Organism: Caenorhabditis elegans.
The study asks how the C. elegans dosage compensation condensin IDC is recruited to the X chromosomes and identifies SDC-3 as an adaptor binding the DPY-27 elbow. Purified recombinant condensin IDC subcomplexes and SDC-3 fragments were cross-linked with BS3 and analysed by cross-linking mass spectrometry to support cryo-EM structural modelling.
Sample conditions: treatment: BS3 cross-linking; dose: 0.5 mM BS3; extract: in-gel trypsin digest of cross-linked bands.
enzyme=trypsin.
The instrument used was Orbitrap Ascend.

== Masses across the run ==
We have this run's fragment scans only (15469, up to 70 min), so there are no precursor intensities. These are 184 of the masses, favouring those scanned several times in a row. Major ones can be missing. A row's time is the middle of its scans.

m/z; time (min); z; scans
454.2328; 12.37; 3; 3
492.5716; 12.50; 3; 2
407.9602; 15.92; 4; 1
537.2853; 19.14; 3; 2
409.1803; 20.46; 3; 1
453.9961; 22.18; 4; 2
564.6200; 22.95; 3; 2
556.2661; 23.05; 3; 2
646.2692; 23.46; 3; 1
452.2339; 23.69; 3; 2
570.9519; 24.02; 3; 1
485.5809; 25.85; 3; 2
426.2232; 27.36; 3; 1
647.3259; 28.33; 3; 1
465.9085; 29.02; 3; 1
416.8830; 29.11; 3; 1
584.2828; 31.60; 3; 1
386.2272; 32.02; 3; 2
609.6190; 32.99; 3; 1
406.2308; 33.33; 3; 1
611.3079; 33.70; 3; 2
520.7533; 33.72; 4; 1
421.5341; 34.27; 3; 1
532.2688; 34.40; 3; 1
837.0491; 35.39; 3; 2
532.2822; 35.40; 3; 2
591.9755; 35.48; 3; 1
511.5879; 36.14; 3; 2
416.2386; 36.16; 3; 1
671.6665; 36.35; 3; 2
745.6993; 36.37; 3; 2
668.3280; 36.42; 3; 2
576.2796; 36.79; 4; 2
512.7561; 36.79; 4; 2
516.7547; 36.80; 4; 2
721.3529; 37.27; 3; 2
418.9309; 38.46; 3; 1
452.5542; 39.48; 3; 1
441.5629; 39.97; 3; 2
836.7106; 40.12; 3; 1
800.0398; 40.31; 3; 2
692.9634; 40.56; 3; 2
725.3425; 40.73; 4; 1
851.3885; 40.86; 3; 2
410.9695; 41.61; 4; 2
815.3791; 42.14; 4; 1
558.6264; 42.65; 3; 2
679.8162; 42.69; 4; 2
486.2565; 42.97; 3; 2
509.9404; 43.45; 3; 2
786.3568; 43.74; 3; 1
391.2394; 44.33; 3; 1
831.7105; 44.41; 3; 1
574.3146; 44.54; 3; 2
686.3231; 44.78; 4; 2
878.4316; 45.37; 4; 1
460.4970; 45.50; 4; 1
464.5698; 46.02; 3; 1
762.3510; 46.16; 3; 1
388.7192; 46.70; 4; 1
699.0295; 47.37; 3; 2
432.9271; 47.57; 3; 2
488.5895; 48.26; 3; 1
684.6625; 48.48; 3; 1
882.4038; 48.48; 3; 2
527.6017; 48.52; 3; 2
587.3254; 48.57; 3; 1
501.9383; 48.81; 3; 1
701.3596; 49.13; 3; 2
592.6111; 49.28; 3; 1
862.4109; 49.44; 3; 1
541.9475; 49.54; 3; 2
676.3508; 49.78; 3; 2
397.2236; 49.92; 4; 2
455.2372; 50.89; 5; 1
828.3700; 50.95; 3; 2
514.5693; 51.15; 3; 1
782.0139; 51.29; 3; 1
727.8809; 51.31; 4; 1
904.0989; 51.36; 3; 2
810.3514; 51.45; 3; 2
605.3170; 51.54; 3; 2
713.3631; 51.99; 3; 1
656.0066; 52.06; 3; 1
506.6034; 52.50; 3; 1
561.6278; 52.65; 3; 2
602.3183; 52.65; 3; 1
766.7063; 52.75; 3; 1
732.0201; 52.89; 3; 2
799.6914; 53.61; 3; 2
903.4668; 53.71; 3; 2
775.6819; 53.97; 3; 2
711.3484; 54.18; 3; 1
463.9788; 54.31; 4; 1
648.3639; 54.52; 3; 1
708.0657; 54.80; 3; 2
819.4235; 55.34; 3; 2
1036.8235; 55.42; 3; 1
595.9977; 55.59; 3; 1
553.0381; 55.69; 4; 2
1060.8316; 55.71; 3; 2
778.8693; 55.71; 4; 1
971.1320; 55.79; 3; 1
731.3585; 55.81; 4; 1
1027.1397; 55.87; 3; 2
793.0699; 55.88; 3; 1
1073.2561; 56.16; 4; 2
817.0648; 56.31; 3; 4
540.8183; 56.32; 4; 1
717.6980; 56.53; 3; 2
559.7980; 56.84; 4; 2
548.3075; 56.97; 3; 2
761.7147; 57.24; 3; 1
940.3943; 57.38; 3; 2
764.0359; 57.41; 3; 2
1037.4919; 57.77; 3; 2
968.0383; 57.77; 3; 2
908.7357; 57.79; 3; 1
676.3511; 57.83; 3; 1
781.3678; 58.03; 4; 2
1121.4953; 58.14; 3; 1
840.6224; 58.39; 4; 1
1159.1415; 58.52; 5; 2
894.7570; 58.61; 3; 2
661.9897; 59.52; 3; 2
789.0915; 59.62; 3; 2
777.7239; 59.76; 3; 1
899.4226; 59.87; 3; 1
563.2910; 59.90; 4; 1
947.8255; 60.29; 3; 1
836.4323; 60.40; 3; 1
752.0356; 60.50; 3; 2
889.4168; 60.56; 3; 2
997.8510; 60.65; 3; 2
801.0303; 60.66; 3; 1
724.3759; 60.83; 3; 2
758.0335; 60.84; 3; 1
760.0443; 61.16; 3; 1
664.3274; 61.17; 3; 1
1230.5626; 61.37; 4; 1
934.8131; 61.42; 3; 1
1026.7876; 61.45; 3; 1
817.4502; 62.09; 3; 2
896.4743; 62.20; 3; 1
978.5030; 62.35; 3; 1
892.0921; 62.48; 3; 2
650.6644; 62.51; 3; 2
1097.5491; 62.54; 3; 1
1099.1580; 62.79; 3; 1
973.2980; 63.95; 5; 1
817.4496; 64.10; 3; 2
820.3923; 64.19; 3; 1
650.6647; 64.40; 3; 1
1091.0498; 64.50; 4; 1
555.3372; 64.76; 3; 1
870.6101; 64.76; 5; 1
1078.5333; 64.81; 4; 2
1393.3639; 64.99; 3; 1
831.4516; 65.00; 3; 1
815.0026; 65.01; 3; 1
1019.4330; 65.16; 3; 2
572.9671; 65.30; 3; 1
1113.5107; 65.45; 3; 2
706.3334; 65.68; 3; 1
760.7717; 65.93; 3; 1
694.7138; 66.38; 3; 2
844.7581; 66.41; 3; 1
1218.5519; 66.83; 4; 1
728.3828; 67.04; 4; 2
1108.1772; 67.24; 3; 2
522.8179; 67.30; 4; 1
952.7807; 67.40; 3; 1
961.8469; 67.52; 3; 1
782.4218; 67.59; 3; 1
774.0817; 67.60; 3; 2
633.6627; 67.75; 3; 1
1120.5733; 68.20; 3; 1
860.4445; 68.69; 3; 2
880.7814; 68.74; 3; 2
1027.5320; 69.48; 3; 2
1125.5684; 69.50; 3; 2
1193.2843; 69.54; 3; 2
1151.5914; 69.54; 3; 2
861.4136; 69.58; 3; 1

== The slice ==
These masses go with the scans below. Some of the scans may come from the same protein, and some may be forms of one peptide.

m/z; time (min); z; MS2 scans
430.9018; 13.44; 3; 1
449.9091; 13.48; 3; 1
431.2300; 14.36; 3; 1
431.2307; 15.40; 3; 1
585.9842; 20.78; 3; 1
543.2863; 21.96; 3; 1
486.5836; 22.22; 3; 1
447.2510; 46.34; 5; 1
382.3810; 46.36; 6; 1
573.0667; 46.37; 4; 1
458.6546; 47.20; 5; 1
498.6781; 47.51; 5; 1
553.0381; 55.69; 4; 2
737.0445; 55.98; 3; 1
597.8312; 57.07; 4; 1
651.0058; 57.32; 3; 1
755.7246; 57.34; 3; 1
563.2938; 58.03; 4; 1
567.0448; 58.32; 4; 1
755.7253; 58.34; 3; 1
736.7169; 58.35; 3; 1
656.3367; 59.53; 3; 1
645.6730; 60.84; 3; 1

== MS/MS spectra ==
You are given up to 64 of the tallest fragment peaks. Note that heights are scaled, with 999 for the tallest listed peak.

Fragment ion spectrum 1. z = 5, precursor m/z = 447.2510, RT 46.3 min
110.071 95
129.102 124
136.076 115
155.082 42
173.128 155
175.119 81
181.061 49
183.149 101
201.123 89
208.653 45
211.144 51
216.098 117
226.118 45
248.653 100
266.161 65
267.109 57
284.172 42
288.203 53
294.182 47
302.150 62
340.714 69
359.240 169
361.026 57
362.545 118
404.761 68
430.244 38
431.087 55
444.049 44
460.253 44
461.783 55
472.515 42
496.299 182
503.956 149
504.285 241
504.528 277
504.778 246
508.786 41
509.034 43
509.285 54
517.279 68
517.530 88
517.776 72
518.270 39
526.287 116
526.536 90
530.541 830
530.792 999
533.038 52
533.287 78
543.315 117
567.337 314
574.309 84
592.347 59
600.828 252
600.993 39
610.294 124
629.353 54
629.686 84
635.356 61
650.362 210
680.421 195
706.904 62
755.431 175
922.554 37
Peak assignments: 175.119 y_1 +R | 288.203 y_2 +L | 359.240 y_3 +A | 496.299 y_4 +H | 248.653 y_4 2+ | 567.337 y_5 +A | 284.172 y_5 2+ | 680.421 y_6 +L | 340.714 y_6 2+ | 404.761 y_7 2+ +K | 922.554 y_8 +N | 461.783 y_8 2+ | 543.315 y_9 2+ +Y | 362.545 y_9 3+ | 600.828 y_10 2+ +D | 650.362 y_11 2+ +V | 706.904 y_12 2+ +L | 755.431 y_13 2+ +P | 503.956 y_13 3+ | 592.347 y_15 3+ +HK | 635.356 y_16 3+ +E | 201.123 b_2 +LS | 574.309 b_10 2+ | 173.128 a_2 | 183.149 internal PL-CO | 211.144 internal PL | 216.098 internal SQ | 266.161 internal HK | 267.109 internal EH | 110.071 Imm-H | 136.076 Imm-Y
Peptide candidates:
* LSQEHKPLVDYNKLAHALR (99%)
Source protein: Zinc finger protein sdc-3 (sdc-3, P34706)

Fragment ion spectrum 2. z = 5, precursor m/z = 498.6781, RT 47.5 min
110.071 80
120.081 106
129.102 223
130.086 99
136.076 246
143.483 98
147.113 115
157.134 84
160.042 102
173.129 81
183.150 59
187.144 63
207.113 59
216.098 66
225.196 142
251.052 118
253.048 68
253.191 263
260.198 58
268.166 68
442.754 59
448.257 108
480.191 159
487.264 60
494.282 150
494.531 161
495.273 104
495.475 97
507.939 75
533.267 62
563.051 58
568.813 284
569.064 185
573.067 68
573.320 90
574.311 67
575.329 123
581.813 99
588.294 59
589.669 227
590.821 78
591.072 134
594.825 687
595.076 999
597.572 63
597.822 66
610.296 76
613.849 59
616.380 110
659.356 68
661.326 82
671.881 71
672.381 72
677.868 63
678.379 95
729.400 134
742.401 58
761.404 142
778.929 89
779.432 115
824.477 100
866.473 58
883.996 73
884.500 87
Compared with scan 1, the neutral mass is about 257.14 Da heavier. The peaks in common include that scan's b_10 2+. Shifted by that mass, divided by the ion's charge: that scan's y_3 to 616.380 (y_5 here), y_5 to 824.477 (y_7 here), y_9 2+ to 671.881 (y_11 2+ here), y_9 3+ to 448.257 (y_11 3+ here), y_10 2+ to 729.400 (y_12 2+ here).
Peak assignments: 147.113 y_1 +K | 616.380 y_5 | 824.477 y_7 +AH | 671.881 y_11 2+ | 448.257 y_11 3+ | 729.400 y_12 2+ +D | 778.929 y_13 2+ +V | 883.996 y_15 2+ +PL | 589.669 y_15 3+ | 574.311 b_10 2+ | 129.102 y_1-H2O | 130.086 y_1-NH3 | 173.129 a_2 | 495.273 p-NH3 5+ | 110.071 Imm-H | 136.076 Imm-Y | 495.475 p-NH3 5+ M+1 | 672.381 y_11 2+ M+1 | 779.432 y_13 2+ M+1 | 884.500 y_15 2+ M+1
Peptide candidates:
* LSQEHKPLVDYNKLAHALREK (90%)
Source protein: Zinc finger protein sdc-3 (sdc-3, P34706)

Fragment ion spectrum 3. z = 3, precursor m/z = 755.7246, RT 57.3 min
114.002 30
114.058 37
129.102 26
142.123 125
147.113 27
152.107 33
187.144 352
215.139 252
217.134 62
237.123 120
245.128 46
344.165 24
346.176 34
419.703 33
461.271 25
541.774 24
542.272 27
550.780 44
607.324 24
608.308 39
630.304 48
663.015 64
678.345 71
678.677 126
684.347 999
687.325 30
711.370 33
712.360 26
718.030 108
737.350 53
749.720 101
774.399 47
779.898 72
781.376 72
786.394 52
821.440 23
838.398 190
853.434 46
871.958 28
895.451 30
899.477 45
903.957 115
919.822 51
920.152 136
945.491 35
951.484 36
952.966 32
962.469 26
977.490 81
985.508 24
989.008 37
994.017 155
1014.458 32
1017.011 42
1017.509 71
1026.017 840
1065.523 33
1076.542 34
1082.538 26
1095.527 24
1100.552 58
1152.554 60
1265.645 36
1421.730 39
Peak assignments: 147.113 y_1 +K | 461.271 y_3 +K(cam)E | 608.308 y_4 +M(ox) | 737.350 y_5 +E | 838.398 y_6 +T | 419.703 y_6 2+ | 951.484 y_7 +I | 1065.523 y_8 +N | 1152.554 y_9 +S | 1265.645 y_10 +I | 1421.730 y_12 +GV | 711.370 y_12 2+ | 779.898 y_13 2+ +H | 853.434 y_14 2+ +F | 903.957 y_15 2+ +T | 977.490 y_16 2+ +F | 1026.017 y_17 2+ +P | 684.347 y_17 3+ | 1076.542 y_18 2+ +T | 718.030 y_18 3+ | 215.139 b_2 +IT | 129.102 y_1-H2O | 774.399 y_6-CH4SO | 871.958 y_15-CH4SO 2+ | 895.451 y_15-NH3 2+ | 945.491 y_16-CH4SO 2+ | 994.017 y_17-CH4SO 2+ | 1017.011 y_17-H2O 2+ | 1017.509 y_17-NH3 2+ | 187.144 a_2 | 749.720 p-H2O 3+ | 217.134 internal PF-CO | 245.128 internal PF | 346.176 internal TPF | 630.304 internal PFTFH | 687.325 internal PFTFHG
Peptide candidates:
* ITPFTFHGVISNITEM(ox)K(cam)EK (60%)
* ITPFTFHGVISNITEM(ox)KE(cam)K (10%)
* other (30%)
Source protein: Zinc finger protein sdc-3 (sdc-3, P34706), if the peptide is right

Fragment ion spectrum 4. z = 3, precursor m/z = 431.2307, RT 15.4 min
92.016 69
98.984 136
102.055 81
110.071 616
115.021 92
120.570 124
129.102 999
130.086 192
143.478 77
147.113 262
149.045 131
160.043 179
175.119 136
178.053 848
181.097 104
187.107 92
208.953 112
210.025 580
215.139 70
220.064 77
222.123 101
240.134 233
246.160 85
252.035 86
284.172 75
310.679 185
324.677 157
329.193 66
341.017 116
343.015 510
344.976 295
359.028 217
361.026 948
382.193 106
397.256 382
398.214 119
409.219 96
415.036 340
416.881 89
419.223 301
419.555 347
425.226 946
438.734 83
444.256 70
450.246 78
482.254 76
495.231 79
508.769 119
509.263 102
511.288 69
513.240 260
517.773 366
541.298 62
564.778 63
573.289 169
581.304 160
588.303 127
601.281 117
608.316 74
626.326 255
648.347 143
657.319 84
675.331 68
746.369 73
Peak assignments: 147.113 y_1 +K | 284.172 y_2 +H | 398.214 y_3 +N | 513.240 y_4 +N(deam) | 626.326 y_5 +L | 382.193 y_6 2+ +H | 438.734 y_7 2+ +L | 482.254 y_8 2+ +S | 517.773 y_9 2+ +A | 573.289 b_10 2+ | 129.102 y_1-H2O | 130.086 y_1-NH3 | 495.231 y_4-H2O | 508.769 y_9-H2O 2+ | 509.263 y_9-NH3 2+ | 240.134 b_2-H2O | 120.570 b_2-H2O 2+ | 511.288 b_5-H2O | 648.347 b_6-H2O | 324.677 b_6-H2O 2+ | 564.778 b_10-NH3 2+ | 102.055 a_1 | 425.226 p-H2O 3+ | 409.219 internal ASLH | 110.071 Imm-H
Peptide candidates:
* EKASLHLN(deam)NHK (95%)
Source protein: Zinc finger protein sdc-3 (sdc-3, P34706)

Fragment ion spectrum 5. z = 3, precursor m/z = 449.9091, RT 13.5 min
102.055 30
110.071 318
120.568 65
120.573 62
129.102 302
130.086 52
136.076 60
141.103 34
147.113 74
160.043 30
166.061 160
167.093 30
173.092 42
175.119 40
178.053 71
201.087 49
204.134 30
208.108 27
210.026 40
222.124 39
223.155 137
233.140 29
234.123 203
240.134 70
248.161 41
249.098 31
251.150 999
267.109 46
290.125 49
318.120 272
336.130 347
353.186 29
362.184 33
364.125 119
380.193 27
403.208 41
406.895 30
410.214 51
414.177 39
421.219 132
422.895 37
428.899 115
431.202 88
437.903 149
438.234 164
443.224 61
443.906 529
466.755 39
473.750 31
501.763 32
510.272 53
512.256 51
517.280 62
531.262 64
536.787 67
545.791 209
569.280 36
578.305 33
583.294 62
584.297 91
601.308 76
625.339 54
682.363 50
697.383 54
Peak assignments: 147.113 y_1 +K | 512.256 y_4 +NNH | 625.339 y_5 +L | 410.214 y_6 2+ +H(cam) | 466.755 y_7 2+ +L | 510.272 y_8 2+ +S | 545.791 y_9 2+ +A | 406.895 y_10 3+ +K | 601.308 b_10 2+ | 129.102 y_1-H2O | 130.086 y_1-NH3 | 501.763 y_8-NH3 2+ | 536.787 y_9-H2O 2+ | 240.134 b_2-H2O | 353.186 b_6-H2O 2+ | 102.055 a_1 | 443.906 p-H2O 3+ | 110.071 Imm-H
Peptide candidates:
* EKASLH(cam)LNNHK (45%)
* EKASLHLNNH(cam)K (25%)
* other (30%)
Source protein: Zinc finger protein sdc-3 (sdc-3, P34706), if the peptide is right

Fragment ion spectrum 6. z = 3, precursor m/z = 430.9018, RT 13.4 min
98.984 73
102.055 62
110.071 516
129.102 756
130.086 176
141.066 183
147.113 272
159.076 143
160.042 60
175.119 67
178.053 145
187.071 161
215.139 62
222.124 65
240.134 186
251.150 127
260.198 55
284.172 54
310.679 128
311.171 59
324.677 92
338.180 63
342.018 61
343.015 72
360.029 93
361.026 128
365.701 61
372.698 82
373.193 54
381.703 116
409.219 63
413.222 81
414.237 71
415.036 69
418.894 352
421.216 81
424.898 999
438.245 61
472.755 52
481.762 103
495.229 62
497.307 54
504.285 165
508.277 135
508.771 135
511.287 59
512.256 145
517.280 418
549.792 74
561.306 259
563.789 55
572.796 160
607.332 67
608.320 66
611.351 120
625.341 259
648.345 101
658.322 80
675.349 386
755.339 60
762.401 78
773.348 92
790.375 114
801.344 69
Compared with scan 4, the neutral mass is about 0.99 Da lighter. Recurring here: scan 4's y_1 and y_2. Shifted by that mass, divided by the ion's charge: scan 4's b_10 2+ to 572.796, y_4 to 512.256, y_5 to 625.341, y_6 2+ to 381.703, y_7 2+ to 438.245.
Peak assignments: 147.113 y_1 +K | 284.172 y_2 +H | 512.256 y_4 +NN | 625.341 y_5 +L | 762.401 y_6 +H | 381.703 y_6 2+ | 438.245 y_7 2+ +L | 481.762 y_8 2+ +S | 517.280 y_9 2+ +A | 572.796 b_10 2+ | 129.102 y_1-H2O | 130.086 y_1-NH3 | 495.229 y_4-NH3 | 608.320 y_5-NH3 | 373.193 y_6-NH3 2+ | 472.755 y_8-H2O 2+ | 508.277 y_9-H2O 2+ | 508.771 y_9-NH3 2+ | 240.134 b_2-H2O | 311.171 b_3-H2O | 511.287 b_5-H2O | 648.345 b_6-H2O | 324.677 b_6-H2O 2+ | 563.789 b_10-H2O 2+ | 102.055 a_1 | 424.898 p-H2O 3+ | 141.066 internal AS-H2O | 159.076 internal AS | 251.150 internal LH | 338.180 internal SLH | 409.219 internal ASLH | 110.071 Imm-H
Peptide candidates:
* EKASLHLNNHK (99%)
Source protein: Zinc finger protein sdc-3 (sdc-3, P34706)

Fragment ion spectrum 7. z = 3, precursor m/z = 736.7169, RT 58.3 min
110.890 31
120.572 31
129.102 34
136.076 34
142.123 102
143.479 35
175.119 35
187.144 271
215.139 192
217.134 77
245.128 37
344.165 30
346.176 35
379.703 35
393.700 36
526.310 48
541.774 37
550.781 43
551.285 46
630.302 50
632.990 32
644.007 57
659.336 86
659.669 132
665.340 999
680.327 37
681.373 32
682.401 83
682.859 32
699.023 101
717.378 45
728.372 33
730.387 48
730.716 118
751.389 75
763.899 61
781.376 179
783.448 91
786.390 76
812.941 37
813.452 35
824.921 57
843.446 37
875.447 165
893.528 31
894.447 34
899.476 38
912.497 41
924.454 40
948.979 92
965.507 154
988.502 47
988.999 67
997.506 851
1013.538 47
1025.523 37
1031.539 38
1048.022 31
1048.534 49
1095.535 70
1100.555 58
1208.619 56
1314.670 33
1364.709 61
Peak assignments: 551.285 y_4 | 680.327 y_5 +E | 781.376 y_6 +T | 1095.535 y_9 +SNI | 1208.619 y_10 +I | 1364.709 y_12 +GV | 682.859 y_12 2+ | 751.389 y_13 2+ +H | 824.921 y_14 2+ +F | 875.447 y_15 2+ +T | 948.979 y_16 2+ +F | 632.990 y_16 3+ | 997.506 y_17 2+ +P | 665.340 y_17 3+ | 1048.022 y_18 2+ +T | 699.023 y_18 3+ | 215.139 b_2 +IT | 129.102 y_1-H2O | 717.378 y_6-CH4SO | 1031.539 y_9-CH4SO | 843.446 y_15-CH4SO 2+ | 965.507 y_17-CH4SO 2+ | 988.502 y_17-H2O 2+ | 988.999 y_17-NH3 2+ | 187.144 a_2 | 730.716 p-H2O 3+ | 217.134 internal PF-CO | 245.128 internal PF | 346.176 internal TPF | 630.302 internal PFTFH
Peptide candidates:
* ITPFTFHGVISNITEM(ox)KEK (99%)
Source protein: Zinc finger protein sdc-3 (sdc-3, P34706)

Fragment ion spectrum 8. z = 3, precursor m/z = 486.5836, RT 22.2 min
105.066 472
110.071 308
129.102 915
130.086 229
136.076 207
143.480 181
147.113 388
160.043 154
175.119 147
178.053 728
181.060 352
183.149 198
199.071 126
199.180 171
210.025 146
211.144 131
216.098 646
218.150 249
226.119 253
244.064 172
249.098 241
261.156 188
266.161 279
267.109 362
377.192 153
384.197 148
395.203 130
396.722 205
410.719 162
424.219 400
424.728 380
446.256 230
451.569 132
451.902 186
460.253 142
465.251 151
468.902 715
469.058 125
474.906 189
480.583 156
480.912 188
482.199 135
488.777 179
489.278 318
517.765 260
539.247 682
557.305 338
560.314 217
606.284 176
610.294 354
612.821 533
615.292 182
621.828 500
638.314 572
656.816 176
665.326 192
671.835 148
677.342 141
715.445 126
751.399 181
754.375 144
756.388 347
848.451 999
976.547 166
Peak assignments: 147.113 y_1 +K | 261.156 y_2 +N | 424.219 y_3 +Y | 539.247 y_4 +D | 638.314 y_5 +V | 751.399 y_6 +L | 848.451 y_7 +P | 424.728 y_7 2+ | 976.547 y_8 +K | 488.777 y_8 2+ | 557.305 y_9 2+ +H | 621.828 y_10 2+ +E | 216.098 b_2 +SQ | 482.199 b_4 +EH | 610.294 b_5 +K | 410.719 b_7 2+ +PL | 460.253 b_8 2+ +V | 517.765 b_9 2+ +D | 129.102 y_1-H2O | 130.086 y_1-NH3 | 612.821 y_10-H2O 2+ | 677.342 y_11-NH3 2+ | 199.071 b_2-NH3 | 480.583 p-H2O 3+ | 480.912 p-NH3 3+ | 183.149 internal PL-CO | 211.144 internal PL | 249.098 internal EH-H2O | 266.161 internal HK | 267.109 internal EH | 377.192 internal EHK-H2O | 395.203 internal EHK | 110.071 Imm-H | 136.076 Imm-Y
Peptide candidates:
* SQEHKPLVDYNK (99%)
Source protein: Zinc finger protein sdc-3 (sdc-3, P34706)

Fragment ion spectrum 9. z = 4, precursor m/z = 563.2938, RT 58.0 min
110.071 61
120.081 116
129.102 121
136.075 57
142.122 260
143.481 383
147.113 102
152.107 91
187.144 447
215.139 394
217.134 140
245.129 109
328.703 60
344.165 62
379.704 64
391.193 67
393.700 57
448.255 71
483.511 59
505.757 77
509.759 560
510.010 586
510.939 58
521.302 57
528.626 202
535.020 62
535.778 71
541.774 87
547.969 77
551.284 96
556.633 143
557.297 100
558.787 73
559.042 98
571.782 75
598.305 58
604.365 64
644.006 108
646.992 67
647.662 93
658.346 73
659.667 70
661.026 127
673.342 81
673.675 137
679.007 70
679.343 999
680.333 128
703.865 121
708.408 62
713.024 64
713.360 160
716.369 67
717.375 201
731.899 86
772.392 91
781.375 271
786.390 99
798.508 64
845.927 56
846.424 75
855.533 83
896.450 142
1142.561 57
Peak assignments: none
Peptide candidates: not identified

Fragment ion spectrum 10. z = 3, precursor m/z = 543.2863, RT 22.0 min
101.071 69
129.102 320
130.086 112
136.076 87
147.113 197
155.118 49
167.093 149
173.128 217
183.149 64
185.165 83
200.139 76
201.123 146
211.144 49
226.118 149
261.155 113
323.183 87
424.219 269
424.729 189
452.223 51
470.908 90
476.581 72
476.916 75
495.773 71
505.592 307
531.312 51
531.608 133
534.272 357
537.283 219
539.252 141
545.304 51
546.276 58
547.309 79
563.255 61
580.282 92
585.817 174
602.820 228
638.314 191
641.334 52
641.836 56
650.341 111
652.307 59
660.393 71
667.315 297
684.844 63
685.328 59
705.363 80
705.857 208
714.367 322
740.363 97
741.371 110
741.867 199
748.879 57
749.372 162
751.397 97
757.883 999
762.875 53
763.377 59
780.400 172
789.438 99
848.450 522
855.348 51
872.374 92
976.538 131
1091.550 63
Compared with scan 8, this peptide measures about 170.11 Da heavier. The peaks in common include scan 8's y_1, y_2, y_3, y_5, y_6, y_7, y_7 2+ and y_8. Moved by the same mass, divided by the ion's charge: that scan's b_4 to 652.307 (b_5 here), b_5 to 780.400 (b_6 here), b_7 2+ to 495.773 (b_8 2+ here), b_8 2+ to 545.304 (b_9 2+ here), b_9 2+ to 602.820 (b_10 2+ here).
Peak assignments: 147.113 y_1 +K | 261.155 y_2 +N | 424.219 y_3 +Y | 638.314 y_5 +VD | 751.397 y_6 +L | 848.450 y_7 +P | 424.729 y_7 2+ | 976.538 y_8 +K | 585.817 y_9 2+ +H(cam) | 650.341 y_10 2+ +E | 714.367 y_11 2+ +Q | 476.581 y_11 3+ | 757.883 y_12 2+ +S | 505.592 y_12 3+ | 201.123 b_2 +LS | 652.307 b_5 +QEH(cam) | 780.400 b_6 +K | 495.773 b_8 2+ +PL | 545.304 b_9 2+ +V | 602.820 b_10 2+ +D | 741.371 b_12 2+ +YN | 129.102 y_1-H2O | 130.086 y_1-NH3 | 641.334 y_10-H2O 2+ | 705.363 y_11-H2O 2+ | 705.857 y_11-NH3 2+ | 748.879 y_12-H2O 2+ | 749.372 y_12-NH3 2+ | 763.377 b_6-NH3 | 173.128 a_2 | 537.283 p-H2O 3+ | 183.149 internal PL-CO | 211.144 internal PL | 323.183 internal H(cam)K | 452.223 internal EH(cam)K | 580.282 internal QEH(cam)K | 101.071 Imm-Q | 136.076 Imm-Y | 476.916 y_11 3+ M+1 | 641.836 y_10-H2O 2+ M+1
Peptide candidates:
* LSQEH(cam)KPLVDYNK (85%)
* other (15%)
Source protein: Zinc finger protein sdc-3 (sdc-3, P34706)

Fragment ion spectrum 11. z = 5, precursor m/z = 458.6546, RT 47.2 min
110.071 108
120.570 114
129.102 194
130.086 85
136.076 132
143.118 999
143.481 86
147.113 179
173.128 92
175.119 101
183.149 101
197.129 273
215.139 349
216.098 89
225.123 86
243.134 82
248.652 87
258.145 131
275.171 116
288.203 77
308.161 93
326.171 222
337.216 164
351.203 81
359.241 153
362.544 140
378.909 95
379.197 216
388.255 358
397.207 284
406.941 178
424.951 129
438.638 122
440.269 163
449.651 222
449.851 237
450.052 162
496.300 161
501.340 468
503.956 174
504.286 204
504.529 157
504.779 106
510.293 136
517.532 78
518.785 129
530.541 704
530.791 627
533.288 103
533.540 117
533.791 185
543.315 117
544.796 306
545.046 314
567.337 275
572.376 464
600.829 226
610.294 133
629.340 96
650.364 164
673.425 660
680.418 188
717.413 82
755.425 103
Relative to scan 1, the neutral mass is about 57.02 Da heavier. Recurring here: scan 1's y_5, y_6, y_9 2+, y_9 3+, y_10 2+, y_11 2+, y_13 2+ and y_13 3+. Shifted by that mass: scan 1's b_2 to 258.145.
Peak assignments: 175.119 y_1 +R | 288.203 y_2 +L | 359.241 y_3 +A | 496.300 y_4 +H | 248.652 y_4 2+ | 567.337 y_5 +A | 680.418 y_6 +L | 543.315 y_9 2+ +YNK | 362.544 y_9 3+ | 600.829 y_10 2+ +D | 650.364 y_11 2+ +V | 755.425 y_13 2+ +PL | 503.956 y_13 3+ | 258.145 b_2 +(cam)-LS | 143.118 a_1 | 110.071 Imm-H | 136.076 Imm-Y | 504.286 y_13 3+ M+1
Peptide candidates:
* (cam)-LSQEHKPLVDYNKLAHALR (60%)
* other (40%)
Source protein: Zinc finger protein sdc-3 (sdc-3, P34706), if the peptide is right

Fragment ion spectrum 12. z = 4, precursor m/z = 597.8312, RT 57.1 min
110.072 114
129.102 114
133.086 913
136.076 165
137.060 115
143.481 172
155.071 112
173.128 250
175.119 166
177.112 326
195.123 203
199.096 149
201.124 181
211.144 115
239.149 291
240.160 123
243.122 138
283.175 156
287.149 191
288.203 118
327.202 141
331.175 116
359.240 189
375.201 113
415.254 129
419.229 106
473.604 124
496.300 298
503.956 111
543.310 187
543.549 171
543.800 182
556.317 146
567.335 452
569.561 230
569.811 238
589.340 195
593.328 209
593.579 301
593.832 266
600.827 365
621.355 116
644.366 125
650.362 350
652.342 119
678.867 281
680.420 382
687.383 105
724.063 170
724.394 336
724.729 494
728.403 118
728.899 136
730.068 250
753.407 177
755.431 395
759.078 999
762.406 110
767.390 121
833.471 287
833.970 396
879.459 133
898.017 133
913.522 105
Relative to scan 1, the neutral mass is about 156.08 Da heavier. The peaks in common include that scan's y_4, y_5, y_6, y_9 2+, y_10 2+, y_11 2+, y_13 2+ and y_13 3+. Moved by the same mass, divided by the ion's charge: scan 1's y_16 3+ to 687.383 (y_17 3+ here).
Peak assignments: 175.119 y_1 +R | 288.203 y_2 +L | 359.240 y_3 +A | 496.300 y_4 +H | 567.335 y_5 +A | 680.420 y_6 +L | 543.310 y_9 2+ +YNK | 600.827 y_10 2+ +D | 650.362 y_11 2+ +V | 755.431 y_13 2+ +PL | 503.956 y_13 3+ | 833.471 y_14 2+ +K(fo) | 687.383 y_17 3+ +QEH | 879.459 b_7 | 593.328 p-H2O 4+ | 593.579 p-NH3 4+ | 110.072 Imm-H | 136.076 Imm-Y | 593.832 p-NH3 4+ M+1 | 833.970 y_14 2+ M+1
Peptide candidates:
* KLSQEHK(fo)PLVDYNKLAHALR (70%)
* KLS(fo)QEHKPLVDYNKLAHALR (15%)
* K(fo)LSQEHKPLVDYNKLAHALR (5%)
Source protein: Zinc finger protein sdc-3 (sdc-3, P34706)

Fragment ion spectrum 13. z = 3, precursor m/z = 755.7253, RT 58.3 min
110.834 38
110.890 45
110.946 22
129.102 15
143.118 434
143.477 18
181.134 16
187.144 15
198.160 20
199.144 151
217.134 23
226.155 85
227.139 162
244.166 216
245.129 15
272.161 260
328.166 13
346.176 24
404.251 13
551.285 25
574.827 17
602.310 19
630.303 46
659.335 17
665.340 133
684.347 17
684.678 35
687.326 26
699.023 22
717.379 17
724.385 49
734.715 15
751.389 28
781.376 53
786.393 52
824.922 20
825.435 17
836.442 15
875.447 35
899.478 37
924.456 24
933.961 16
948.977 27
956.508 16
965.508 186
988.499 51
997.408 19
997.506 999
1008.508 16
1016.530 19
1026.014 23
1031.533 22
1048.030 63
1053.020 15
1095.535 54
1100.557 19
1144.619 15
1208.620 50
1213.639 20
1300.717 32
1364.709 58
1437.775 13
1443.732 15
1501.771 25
Peak assignments: none
Peptide candidates: no peptide assigned

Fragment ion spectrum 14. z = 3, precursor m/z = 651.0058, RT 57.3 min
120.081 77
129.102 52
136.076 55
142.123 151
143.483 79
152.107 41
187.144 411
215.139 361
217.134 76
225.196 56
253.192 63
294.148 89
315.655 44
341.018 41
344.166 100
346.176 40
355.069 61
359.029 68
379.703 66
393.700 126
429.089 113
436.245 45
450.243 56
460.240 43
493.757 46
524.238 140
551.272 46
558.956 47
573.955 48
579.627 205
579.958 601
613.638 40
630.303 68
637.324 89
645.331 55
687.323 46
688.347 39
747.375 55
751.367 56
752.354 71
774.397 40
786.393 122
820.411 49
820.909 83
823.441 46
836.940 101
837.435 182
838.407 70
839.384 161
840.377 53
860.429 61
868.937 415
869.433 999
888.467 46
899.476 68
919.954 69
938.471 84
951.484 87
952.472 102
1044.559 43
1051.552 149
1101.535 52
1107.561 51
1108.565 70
Relative to scan 7, this peptide measures about 257.13 Da lighter. Shared peaks include scan 7's b_2. Moved by the same mass, divided by the ion's charge: scan 7's y_4 to 294.148 (y_2 here), y_6 to 524.238 (y_4 here), y_10 to 951.484 (y_8 here), y_16 2+ to 820.411 (y_14 2+ here), y_17 2+ to 868.937 (y_15 2+ here).
Peak assignments: 294.148 y_2 +M(ox)K | 524.238 y_4 +TE | 637.324 y_5 +I | 751.367 y_6 +N | 951.484 y_8 +IS | 820.411 y_14 2+ | 868.937 y_15 2+ +P | 579.627 y_15 3+ | 215.139 b_2 +IT | 129.102 y_1-H2O | 460.240 y_4-CH4SO | 774.397 y_7-CH4SO | 836.940 y_15-CH4SO 2+ | 860.429 y_15-NH3 2+ | 187.144 a_2 | 645.331 p-NH3 3+ | 346.176 internal TPF | 630.303 internal PFTFH | 687.323 internal PFTFHG | 120.081 Imm-F | 820.909 y_14 2+ M+1 | 837.435 y_15-CH4SO 2+ M+1
Peptide candidates:
* ITPFTFHGVISNITEM(ox)K (99%)
Source protein: Zinc finger protein sdc-3 (sdc-3, P34706)

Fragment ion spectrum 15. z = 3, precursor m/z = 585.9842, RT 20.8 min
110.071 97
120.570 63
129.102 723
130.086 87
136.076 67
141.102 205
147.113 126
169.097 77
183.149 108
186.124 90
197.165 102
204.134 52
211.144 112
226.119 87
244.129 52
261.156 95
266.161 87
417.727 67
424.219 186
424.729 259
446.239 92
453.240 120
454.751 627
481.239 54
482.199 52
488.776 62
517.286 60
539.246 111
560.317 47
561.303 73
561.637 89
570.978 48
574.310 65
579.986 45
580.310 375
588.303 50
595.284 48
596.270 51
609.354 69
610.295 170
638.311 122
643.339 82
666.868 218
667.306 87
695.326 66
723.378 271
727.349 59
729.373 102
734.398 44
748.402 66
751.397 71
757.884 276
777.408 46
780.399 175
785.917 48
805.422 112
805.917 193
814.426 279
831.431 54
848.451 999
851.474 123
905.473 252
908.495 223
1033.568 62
Peak assignments: 147.113 y_1 +K | 261.156 y_2 +N | 424.219 y_3 +Y | 539.246 y_4 +D | 638.311 y_5 +V | 751.397 y_6 +L | 848.451 y_7 +P | 424.729 y_7 2+ | 488.776 y_8 2+ +K | 729.373 y_12 2+ | 785.917 y_13 2+ +L | 643.339 b_5 | 780.399 b_6 +H | 908.495 b_7 +K | 454.751 b_7 2+ | 609.354 b_10 2+ +PLV | 666.868 b_11 2+ +D | 748.402 b_12 2+ +Y | 805.422 b_13 2+ +N | 129.102 y_1-H2O | 130.086 y_1-NH3 | 244.129 y_2-NH3 | 831.431 y_7-NH3 | 777.408 y_13-NH3 2+ | 141.102 b_2-H2O 2+ | 446.239 b_7-NH3 2+ | 579.986 p-H2O 3+ | 580.310 p-NH3 3+ | 183.149 internal PL-CO | 211.144 internal PL | 266.161 internal HK | 482.199 internal SQEH | 588.303 internal PLVDY | 110.071 Imm-H | 136.076 Imm-Y | 805.917 b_13 2+ M+1
Peptide candidates:
* K(cam)LSQEHKPLVDYNK (30%)
* KLSQEHK(cam)PLVDYNK (20%)
* (cam)-KLSQEHKPLVDYNK (20%)
* other (30%)
Source protein: Zinc finger protein sdc-3 (sdc-3, P34706), if the peptide is right

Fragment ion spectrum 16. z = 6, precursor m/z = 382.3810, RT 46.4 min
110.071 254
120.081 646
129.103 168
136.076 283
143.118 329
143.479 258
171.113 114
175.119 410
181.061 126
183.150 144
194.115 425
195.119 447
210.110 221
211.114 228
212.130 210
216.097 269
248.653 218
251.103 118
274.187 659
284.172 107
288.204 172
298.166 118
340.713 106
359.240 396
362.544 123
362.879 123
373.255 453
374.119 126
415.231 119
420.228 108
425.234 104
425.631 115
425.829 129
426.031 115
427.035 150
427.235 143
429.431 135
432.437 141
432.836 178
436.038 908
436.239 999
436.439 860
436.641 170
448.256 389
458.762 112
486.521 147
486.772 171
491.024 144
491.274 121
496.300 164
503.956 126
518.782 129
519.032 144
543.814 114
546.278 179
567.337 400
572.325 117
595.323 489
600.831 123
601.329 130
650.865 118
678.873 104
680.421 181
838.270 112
Peak assignments: none
Peptide candidates: unknown

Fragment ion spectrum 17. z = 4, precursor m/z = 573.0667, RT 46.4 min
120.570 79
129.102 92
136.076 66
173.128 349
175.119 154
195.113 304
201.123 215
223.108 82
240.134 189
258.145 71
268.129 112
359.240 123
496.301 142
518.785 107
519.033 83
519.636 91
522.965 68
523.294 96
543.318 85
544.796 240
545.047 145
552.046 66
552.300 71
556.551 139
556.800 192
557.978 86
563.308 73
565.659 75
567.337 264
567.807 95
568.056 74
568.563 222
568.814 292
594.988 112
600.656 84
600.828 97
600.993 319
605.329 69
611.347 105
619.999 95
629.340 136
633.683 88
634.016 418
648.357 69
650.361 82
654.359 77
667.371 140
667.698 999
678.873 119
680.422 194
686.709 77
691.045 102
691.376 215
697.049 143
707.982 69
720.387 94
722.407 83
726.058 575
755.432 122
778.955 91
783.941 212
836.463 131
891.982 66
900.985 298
Peak assignments: 175.119 y_1 +R | 359.240 y_3 +AL | 496.301 y_4 +H | 567.337 y_5 +A | 680.422 y_6 +L | 543.318 y_9 2+ +YNK | 600.828 y_10 2+ +D | 650.361 y_11 2+ +V | 755.432 y_13 2+ +PL | 258.145 b_2 +(cam)-LS | 240.134 b_2-H2O | 568.563 p-H2O 4+ | 568.814 p-NH3 4+ | 136.076 Imm-Y
Peptide candidates:
* (cam)-LSQEHKPLVDYNKLAHALR (40%)
* LSQEHK(cam)PLVDYNKLAHALR (10%)
* LSQEH(cam)KPLVDYNKLAHALR (10%)
* LSQEHKPLVD(cam)YNKLAHALR (5%)
* other (35%)
Source protein: Zinc finger protein sdc-3 (sdc-3, P34706), if the peptide is right

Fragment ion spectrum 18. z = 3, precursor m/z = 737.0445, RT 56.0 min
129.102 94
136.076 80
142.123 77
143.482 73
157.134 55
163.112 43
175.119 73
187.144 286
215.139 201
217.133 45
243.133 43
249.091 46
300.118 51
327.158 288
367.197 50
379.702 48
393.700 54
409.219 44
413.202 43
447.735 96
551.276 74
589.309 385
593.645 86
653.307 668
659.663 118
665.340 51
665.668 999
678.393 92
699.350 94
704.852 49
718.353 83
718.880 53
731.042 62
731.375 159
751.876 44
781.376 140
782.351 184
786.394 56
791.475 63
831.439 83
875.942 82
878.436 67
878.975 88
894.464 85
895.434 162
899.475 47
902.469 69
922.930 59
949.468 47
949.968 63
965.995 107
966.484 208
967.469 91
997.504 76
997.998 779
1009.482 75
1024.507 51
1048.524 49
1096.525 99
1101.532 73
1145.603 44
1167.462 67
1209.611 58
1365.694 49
Against scan 7, the neutral mass is about 0.98 Da heavier. Recurring here: that scan's b_2, y_4 and y_6. Shifted by that mass, divided by the ion's charge: scan 7's y_9 to 1096.525, y_10 to 1209.611, y_12 to 1365.694, y_13 2+ to 751.876, y_15 2+ to 875.942.
Peak assignments: 551.276 y_4 | 781.376 y_6 +TE | 894.464 y_7 +I | 447.735 y_7 2+ | 1009.482 y_8 +N(deam) | 1096.525 y_9 +S | 1209.611 y_10 +I | 1365.694 y_12 +GV | 751.876 y_13 2+ +H | 875.942 y_15 2+ +TF | 949.468 y_16 2+ +F | 997.998 y_17 2+ +P | 665.668 y_17 3+ | 1048.524 y_18 2+ +T | 699.350 y_18 3+ | 215.139 b_2 +IT | 129.102 y_1-H2O | 1145.603 y_10-CH4SO | 965.995 y_17-CH4SO 2+ | 187.144 a_2 | 731.042 p-H2O 3+ | 731.375 p-NH3 3+ | 949.968 y_16 2+ M+1
Peptide candidates:
* ITPFTFHGVISN(deam)ITEM(ox)KEK (98%)
Source protein: Zinc finger protein sdc-3 (sdc-3, P34706)

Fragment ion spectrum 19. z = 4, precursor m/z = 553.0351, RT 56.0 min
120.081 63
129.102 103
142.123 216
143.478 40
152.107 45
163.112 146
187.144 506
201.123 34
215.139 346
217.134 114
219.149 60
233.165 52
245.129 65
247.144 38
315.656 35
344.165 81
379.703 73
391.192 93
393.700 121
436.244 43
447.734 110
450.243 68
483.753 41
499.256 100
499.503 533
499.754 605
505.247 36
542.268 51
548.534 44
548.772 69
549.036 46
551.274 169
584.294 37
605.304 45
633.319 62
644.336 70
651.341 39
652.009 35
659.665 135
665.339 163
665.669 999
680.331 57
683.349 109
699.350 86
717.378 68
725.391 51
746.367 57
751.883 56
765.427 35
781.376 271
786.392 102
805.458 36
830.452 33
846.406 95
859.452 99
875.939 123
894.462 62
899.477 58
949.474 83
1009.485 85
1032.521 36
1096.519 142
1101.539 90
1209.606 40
Same neutral mass as scan 18, at another charge and at about the same time. Shared peaks include that scan's y_8, y_9, y_10, y_13 2+, y_15 2+, y_16 2+, y_17 3+ and y_18 3+.
Peak assignments: 680.331 y_5 | 781.376 y_6 +T | 391.192 y_6 2+ | 894.462 y_7 +I | 447.734 y_7 2+ | 1009.485 y_8 +N(deam) | 505.247 y_8 2+ | 1096.519 y_9 +S | 1209.606 y_10 +I | 605.304 y_10 2+ | 683.349 y_12 2+ +GV | 751.883 y_13 2+ +H | 875.939 y_15 2+ +TF | 584.294 y_15 3+ | 949.474 y_16 2+ +F | 633.319 y_16 3+ | 665.669 y_17 3+ +P | 499.503 y_17 4+ | 699.350 y_18 3+ +T | 215.139 b_2 +IT | 129.102 y_1-H2O | 717.378 y_6-CH4SO | 1032.521 y_9-CH4SO | 187.144 a_2 | 548.534 p-H2O 4+ | 201.123 internal IS | 217.134 internal PF-CO | 245.129 internal PF | 120.081 Imm-F | 499.754 y_17 4+ M+1
Peptide candidates:
* ITPFTFHGVISN(deam)ITEM(ox)KEK (99%)
Source protein: Zinc finger protein sdc-3 (sdc-3, P34706)

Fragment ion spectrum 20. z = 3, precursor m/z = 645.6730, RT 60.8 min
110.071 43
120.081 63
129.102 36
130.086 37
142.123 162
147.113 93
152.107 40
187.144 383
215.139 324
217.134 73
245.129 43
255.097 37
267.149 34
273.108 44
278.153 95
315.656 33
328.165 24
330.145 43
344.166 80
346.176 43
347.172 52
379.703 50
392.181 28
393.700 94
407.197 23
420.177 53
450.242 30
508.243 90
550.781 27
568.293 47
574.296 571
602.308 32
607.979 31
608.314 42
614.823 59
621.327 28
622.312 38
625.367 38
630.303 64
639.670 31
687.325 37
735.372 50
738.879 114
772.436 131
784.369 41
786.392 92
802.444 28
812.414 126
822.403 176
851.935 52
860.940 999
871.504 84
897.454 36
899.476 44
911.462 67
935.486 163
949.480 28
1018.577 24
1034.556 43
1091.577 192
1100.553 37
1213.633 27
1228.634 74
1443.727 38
Against scan 14, the neutral mass is about 16.00 Da lighter. Shared peaks include scan 14's b_2. Shifted by that mass: that scan's y_2 to 278.153, y_4 to 508.243, y_5 to 621.327, y_6 to 735.372, y_8 to 935.486.
Peak assignments: 147.113 y_1 +K | 278.153 y_2 +M | 407.197 y_3 +E | 508.243 y_4 +T | 621.327 y_5 +I | 735.372 y_6 +N | 822.403 y_7 +S | 935.486 y_8 +I | 1034.556 y_9 +V | 1091.577 y_10 +G | 1228.634 y_11 +H | 614.823 y_11 2+ | 738.879 y_13 2+ +TF | 812.414 y_14 2+ +F | 860.940 y_15 2+ +P | 574.296 y_15 3+ | 911.462 y_16 2+ +T | 607.979 y_16 3+ | 215.139 b_2 +IT | 129.102 y_1-H2O | 130.086 y_1-NH3 | 851.935 y_15-H2O 2+ | 187.144 a_2 | 639.670 p-H2O 3+ | 217.134 internal PF-CO | 245.129 internal PF | 328.165 internal TPF-H2O | 346.176 internal TPF | 630.303 internal PFTFH | 687.325 internal PFTFHG | 110.071 Imm-H | 120.081 Imm-F | 608.314 y_16 3+ M+1
Peptide candidates:
* ITPFTFHGVISNITEMK (99%)
Source protein: Zinc finger protein sdc-3 (sdc-3, P34706)

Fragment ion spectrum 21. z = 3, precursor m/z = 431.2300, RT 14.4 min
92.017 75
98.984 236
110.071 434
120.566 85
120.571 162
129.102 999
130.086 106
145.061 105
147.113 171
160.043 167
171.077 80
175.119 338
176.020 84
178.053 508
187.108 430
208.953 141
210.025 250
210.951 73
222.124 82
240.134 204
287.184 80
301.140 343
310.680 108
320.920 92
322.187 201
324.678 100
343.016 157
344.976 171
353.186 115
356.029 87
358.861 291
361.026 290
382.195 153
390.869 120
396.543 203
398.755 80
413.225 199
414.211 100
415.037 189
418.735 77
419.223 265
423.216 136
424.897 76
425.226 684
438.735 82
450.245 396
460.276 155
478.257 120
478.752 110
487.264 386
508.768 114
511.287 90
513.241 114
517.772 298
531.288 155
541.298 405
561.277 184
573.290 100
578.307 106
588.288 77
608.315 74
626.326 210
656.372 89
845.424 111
Same precursor as scan 4. Shared peaks include scan 4's b_10 2+, y_1, y_4, y_5, y_6 2+, y_7 2+ and y_9 2+.
Peak assignments: 147.113 y_1 +K | 513.241 y_4 +N(deam)NH | 626.326 y_5 +L | 382.195 y_6 2+ +H | 438.735 y_7 2+ +L | 517.772 y_9 2+ +AS | 573.290 b_10 2+ | 129.102 y_1-H2O | 130.086 y_1-NH3 | 508.768 y_9-H2O 2+ | 240.134 b_2-H2O | 120.571 b_2-H2O 2+ | 511.287 b_5-H2O | 324.678 b_6-H2O 2+ | 425.226 p-H2O 3+ | 110.071 Imm-H
Peptide candidates:
* EKASLHLN(deam)NHK (75%)
* EKASLHLNN(deam)HK (20%)
Source protein: Zinc finger protein sdc-3 (sdc-3, P34706)

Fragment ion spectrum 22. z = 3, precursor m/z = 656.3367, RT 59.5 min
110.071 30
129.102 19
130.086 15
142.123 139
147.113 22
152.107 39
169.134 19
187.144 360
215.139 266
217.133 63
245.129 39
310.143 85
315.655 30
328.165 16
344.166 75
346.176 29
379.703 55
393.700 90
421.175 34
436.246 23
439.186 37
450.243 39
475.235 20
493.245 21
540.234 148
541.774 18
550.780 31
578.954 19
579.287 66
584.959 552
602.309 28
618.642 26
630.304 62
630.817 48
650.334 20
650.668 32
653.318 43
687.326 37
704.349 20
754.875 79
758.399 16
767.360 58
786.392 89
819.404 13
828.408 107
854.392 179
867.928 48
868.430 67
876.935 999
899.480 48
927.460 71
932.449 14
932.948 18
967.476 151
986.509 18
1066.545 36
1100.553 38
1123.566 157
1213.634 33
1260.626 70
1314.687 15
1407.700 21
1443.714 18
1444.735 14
Compared with scan 20, this peptide measures about 31.99 Da heavier. The peaks in common include scan 20's b_2 and y_1. Shifted by that mass: scan 20's y_2 to 310.143, y_3 to 439.186, y_4 to 540.234, y_5 to 653.318, y_6 to 767.360.
Peak assignments: 147.113 y_1 +K | 310.143 y_2 +M(diox) | 439.186 y_3 +E | 540.234 y_4 +T | 653.318 y_5 +I | 767.360 y_6 +N | 854.392 y_7 +S | 967.476 y_8 +I | 1066.545 y_9 +V | 1123.566 y_10 +G | 1260.626 y_11 +H | 630.817 y_11 2+ | 1407.700 y_12 +F | 704.349 y_12 2+ | 754.875 y_13 2+ +T | 828.408 y_14 2+ +F | 876.935 y_15 2+ +P | 584.959 y_15 3+ | 927.460 y_16 2+ +T | 618.642 y_16 3+ | 215.139 b_2 +IT | 1314.687 b_12 | 129.102 y_1-H2O | 130.086 y_1-NH3 | 421.175 y_3-H2O | 475.235 y_8-H2O 2+ | 819.404 y_14-H2O 2+ | 867.928 y_15-H2O 2+ | 868.430 y_15-NH3 2+ | 187.144 a_2 | 650.334 p-H2O 3+ | 217.133 internal PF-CO | 245.129 internal PF | 328.165 internal TPF-H2O | 346.176 internal TPF | 493.245 internal PFTF | 630.304 internal PFTFH | 687.326 internal PFTFHG | 110.071 Imm-H | 650.668 p-H2O 3+ M+1
Peptide candidates:
* ITPFTFHGVISNITEM(diox)K (90%)
Source protein: Zinc finger protein sdc-3 (sdc-3, P34706)

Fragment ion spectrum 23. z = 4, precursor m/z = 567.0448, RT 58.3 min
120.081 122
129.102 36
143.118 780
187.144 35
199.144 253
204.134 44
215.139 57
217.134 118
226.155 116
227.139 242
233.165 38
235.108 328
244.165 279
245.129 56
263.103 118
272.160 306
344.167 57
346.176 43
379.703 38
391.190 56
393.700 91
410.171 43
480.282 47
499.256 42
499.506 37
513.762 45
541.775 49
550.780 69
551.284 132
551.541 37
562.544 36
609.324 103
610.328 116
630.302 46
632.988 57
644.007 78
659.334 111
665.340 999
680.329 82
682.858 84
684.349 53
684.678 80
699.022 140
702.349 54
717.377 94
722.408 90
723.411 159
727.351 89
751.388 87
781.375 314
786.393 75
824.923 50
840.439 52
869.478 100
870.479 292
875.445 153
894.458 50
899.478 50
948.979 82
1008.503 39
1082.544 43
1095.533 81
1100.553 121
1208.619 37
Compared with scan 7, the neutral mass is about 57.02 Da heavier. Recurring here: that scan's y_12 2+, y_13 2+, y_14 2+, y_15 2+, y_16 2+, y_16 3+, y_17 3+ and y_18 3+. Shifted by that mass: scan 7's b_2 to 272.160.
Peak assignments: 551.284 y_4 | 680.329 y_5 +E | 781.375 y_6 +T | 391.190 y_6 2+ | 894.458 y_7 +I | 1008.503 y_8 +N | 1095.533 y_9 +S | 1208.619 y_10 +I | 682.858 y_12 2+ +GV | 751.388 y_13 2+ +H | 824.923 y_14 2+ +F | 875.445 y_15 2+ +T | 948.979 y_16 2+ +F | 632.988 y_16 3+ | 665.340 y_17 3+ +P | 499.256 y_17 4+ | 699.022 y_18 3+ +T | 272.160 b_2 +(cam)-IT | 129.102 y_1-H2O | 717.377 y_6-CH4SO | 143.118 a_1 | 244.165 a_2 | 562.544 p-H2O 4+ | 187.144 internal IT-CO | 215.139 internal IT | 217.134 internal PF-CO | 245.129 internal PF | 346.176 internal TPF | 630.302 internal PFTFH | 120.081 Imm-F | 499.506 y_17 4+ M+1
Peptide candidates:
* (cam)-ITPFTFHGVISNITEM(ox)KEK (75%)
* other (25%)
Source protein: Zinc finger protein sdc-3 (sdc-3, P34706), if the peptide is right

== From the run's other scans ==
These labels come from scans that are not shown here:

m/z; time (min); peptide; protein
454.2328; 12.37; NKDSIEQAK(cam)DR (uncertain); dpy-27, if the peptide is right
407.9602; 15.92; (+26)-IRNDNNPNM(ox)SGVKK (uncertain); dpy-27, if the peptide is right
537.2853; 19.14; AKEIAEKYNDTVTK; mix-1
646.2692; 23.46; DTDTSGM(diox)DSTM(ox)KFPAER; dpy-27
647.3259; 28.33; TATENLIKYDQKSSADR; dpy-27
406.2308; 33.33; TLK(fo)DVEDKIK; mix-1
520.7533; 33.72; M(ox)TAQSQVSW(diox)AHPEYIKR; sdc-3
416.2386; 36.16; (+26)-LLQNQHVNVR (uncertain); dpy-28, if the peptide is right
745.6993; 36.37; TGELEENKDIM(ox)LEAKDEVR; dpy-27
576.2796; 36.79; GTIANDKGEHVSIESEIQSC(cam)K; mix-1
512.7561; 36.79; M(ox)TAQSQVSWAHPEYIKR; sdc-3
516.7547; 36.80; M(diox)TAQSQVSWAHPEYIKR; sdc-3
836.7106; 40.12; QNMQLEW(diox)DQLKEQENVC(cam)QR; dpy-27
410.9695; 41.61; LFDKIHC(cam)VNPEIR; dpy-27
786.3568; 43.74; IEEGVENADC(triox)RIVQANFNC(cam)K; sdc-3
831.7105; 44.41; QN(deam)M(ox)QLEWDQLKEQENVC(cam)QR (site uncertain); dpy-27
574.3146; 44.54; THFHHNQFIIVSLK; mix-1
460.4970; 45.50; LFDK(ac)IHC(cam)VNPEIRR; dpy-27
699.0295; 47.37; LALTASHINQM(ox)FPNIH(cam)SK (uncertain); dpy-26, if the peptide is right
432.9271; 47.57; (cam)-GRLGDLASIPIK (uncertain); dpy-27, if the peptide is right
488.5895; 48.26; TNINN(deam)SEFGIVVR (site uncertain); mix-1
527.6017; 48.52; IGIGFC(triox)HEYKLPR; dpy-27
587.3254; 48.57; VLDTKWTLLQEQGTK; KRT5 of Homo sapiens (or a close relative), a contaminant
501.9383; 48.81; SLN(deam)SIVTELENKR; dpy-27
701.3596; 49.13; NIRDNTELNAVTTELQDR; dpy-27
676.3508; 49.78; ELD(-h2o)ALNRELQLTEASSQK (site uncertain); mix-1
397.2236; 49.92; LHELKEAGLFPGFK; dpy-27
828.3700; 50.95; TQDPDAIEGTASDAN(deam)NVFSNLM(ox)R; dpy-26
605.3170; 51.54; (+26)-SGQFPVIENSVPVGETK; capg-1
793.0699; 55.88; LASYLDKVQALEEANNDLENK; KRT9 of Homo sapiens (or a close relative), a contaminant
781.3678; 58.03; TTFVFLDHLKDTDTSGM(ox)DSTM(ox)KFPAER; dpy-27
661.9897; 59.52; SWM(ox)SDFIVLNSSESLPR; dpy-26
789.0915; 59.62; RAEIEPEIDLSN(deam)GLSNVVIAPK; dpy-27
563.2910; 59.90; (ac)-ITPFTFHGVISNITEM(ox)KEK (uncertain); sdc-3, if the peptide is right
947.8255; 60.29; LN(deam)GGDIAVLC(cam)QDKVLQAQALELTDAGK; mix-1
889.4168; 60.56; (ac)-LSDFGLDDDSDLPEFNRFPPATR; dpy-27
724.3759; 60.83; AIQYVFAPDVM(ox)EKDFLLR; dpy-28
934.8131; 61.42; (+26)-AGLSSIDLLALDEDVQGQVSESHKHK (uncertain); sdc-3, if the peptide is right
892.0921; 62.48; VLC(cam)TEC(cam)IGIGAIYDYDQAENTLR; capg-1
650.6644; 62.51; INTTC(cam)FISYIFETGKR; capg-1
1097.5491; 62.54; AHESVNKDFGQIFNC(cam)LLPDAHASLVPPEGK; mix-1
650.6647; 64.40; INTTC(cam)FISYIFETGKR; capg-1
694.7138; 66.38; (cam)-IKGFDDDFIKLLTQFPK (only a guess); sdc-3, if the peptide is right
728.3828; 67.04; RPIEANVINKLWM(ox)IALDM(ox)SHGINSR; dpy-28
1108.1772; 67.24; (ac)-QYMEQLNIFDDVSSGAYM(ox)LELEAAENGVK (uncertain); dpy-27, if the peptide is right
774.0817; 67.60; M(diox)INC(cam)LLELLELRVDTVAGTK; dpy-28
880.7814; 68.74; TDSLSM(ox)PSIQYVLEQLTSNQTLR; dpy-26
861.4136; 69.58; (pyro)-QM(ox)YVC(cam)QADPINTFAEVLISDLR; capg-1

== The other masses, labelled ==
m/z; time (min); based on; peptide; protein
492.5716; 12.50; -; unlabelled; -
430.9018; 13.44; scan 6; EKASLHLNNHK; sdc-3
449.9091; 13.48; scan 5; EKASLH(cam)LNNHK (only a guess); sdc-3, if the peptide is right
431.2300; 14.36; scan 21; EKASLHLN(deam)NHK (site uncertain); sdc-3
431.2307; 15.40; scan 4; EKASLHLN(deam)NHK; sdc-3
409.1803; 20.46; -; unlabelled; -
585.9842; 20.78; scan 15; K(cam)LSQEHKPLVDYNK (only a guess); sdc-3, if the peptide is right
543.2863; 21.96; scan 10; LSQEH(cam)KPLVDYNK; sdc-3
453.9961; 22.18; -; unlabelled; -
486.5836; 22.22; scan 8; SQEHKPLVDYNK; sdc-3
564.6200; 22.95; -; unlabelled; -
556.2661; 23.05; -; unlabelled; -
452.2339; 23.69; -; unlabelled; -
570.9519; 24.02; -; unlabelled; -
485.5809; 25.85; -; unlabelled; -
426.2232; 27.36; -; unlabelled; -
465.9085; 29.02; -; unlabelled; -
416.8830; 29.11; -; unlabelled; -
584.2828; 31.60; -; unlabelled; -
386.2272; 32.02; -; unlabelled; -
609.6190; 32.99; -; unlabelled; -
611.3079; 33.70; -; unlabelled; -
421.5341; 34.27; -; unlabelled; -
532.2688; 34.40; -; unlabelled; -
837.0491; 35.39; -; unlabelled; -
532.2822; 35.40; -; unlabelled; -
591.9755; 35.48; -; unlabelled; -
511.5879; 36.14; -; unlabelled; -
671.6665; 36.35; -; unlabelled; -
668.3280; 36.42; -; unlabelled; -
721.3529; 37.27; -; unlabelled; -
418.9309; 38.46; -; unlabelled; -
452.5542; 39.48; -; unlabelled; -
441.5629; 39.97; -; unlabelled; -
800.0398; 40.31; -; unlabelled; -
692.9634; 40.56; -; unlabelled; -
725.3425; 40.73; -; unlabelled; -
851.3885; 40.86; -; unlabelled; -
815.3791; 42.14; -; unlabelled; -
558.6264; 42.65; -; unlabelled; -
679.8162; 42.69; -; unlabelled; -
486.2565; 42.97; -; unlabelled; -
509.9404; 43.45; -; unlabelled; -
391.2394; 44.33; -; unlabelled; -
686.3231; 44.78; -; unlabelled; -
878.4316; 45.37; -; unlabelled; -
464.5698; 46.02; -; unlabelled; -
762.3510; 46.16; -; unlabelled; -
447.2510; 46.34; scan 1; LSQEHKPLVDYNKLAHALR; sdc-3
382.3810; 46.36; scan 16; unlabelled; -
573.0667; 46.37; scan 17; (cam)-LSQEHKPLVDYNKLAHALR (only a guess); sdc-3, if the peptide is right
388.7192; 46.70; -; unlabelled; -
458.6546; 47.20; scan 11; (cam)-LSQEHKPLVDYNKLAHALR (uncertain); sdc-3, if the peptide is right
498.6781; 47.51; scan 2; LSQEHKPLVDYNKLAHALREK; sdc-3
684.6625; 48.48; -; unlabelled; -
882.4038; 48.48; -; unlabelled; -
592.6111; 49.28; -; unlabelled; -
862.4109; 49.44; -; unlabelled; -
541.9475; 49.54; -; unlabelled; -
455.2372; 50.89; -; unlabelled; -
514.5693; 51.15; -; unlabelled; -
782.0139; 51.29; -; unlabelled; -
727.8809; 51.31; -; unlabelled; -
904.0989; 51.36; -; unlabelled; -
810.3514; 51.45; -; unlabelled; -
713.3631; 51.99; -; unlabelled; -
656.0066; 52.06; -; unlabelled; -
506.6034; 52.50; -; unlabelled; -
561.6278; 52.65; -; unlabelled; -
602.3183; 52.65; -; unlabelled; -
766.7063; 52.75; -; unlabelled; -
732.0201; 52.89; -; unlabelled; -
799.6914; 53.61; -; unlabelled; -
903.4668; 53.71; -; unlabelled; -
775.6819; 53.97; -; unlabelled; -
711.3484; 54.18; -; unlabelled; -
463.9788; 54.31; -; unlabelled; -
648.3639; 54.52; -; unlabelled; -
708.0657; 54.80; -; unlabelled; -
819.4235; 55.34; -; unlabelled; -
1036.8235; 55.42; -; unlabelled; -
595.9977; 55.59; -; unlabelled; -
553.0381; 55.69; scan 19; ITPFTFHGVISN(deam)ITEM(ox)KEK; sdc-3
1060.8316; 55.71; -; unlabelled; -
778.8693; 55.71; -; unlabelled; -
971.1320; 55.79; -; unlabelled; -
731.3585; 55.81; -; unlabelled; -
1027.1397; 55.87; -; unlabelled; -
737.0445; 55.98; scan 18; ITPFTFHGVISN(deam)ITEM(ox)KEK; sdc-3
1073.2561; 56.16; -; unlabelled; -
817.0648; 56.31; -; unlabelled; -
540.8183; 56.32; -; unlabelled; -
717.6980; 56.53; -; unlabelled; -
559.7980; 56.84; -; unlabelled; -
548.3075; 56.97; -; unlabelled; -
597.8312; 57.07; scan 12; KLSQEHK(fo)PLVDYNKLAHALR (site uncertain); sdc-3
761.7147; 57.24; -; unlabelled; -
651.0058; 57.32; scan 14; ITPFTFHGVISNITEM(ox)K; sdc-3
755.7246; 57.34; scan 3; ITPFTFHGVISNITEM(ox)K(cam)EK (uncertain); sdc-3, if the peptide is right
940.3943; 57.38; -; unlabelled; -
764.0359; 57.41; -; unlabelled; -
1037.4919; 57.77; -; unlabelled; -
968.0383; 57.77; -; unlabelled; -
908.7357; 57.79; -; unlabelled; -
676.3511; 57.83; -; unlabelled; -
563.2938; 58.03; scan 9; unlabelled; -
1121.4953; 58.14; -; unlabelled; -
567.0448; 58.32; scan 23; (cam)-ITPFTFHGVISNITEM(ox)KEK (uncertain); sdc-3, if the peptide is right
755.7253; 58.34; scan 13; unlabelled; -
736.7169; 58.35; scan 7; ITPFTFHGVISNITEM(ox)KEK; sdc-3
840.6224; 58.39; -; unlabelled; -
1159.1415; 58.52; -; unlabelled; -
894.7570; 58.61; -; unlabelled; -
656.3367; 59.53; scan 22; ITPFTFHGVISNITEM(diox)K; sdc-3
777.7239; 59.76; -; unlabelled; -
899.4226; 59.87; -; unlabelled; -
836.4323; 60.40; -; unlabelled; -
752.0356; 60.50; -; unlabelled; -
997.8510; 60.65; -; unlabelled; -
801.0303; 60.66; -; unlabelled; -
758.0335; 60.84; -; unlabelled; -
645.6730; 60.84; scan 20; ITPFTFHGVISNITEMK; sdc-3
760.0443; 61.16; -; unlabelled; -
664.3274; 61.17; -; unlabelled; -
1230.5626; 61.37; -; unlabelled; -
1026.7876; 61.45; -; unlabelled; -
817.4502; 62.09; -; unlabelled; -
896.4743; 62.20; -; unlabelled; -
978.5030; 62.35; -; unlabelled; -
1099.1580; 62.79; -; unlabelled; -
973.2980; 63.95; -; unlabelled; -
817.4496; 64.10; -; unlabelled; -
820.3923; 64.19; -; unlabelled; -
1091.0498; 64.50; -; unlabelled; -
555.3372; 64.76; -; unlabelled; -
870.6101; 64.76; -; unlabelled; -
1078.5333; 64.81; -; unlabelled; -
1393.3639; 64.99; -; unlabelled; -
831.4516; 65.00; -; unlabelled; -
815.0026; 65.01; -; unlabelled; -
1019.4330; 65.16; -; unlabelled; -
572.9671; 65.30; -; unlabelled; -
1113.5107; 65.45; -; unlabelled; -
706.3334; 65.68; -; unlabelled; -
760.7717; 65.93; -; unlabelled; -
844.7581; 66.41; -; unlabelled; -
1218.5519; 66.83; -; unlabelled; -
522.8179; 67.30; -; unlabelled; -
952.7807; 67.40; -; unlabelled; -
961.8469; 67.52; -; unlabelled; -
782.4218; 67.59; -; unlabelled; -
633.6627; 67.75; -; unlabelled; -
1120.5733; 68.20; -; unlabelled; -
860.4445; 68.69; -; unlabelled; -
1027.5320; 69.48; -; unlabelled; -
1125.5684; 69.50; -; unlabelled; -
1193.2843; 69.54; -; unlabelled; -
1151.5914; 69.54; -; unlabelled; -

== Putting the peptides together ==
- Scans 1, 2, 4, 6, 7, 8, 10, 12, 14, 18, 19, 20, 21 and 22: 8 peptides of Zinc finger protein sdc-3 (sdc-3, P34706). These scans cover residues 1879-1928 of its 2150 residues. Scans 3, 5, 11, 15, 17 and 23 may belong here too.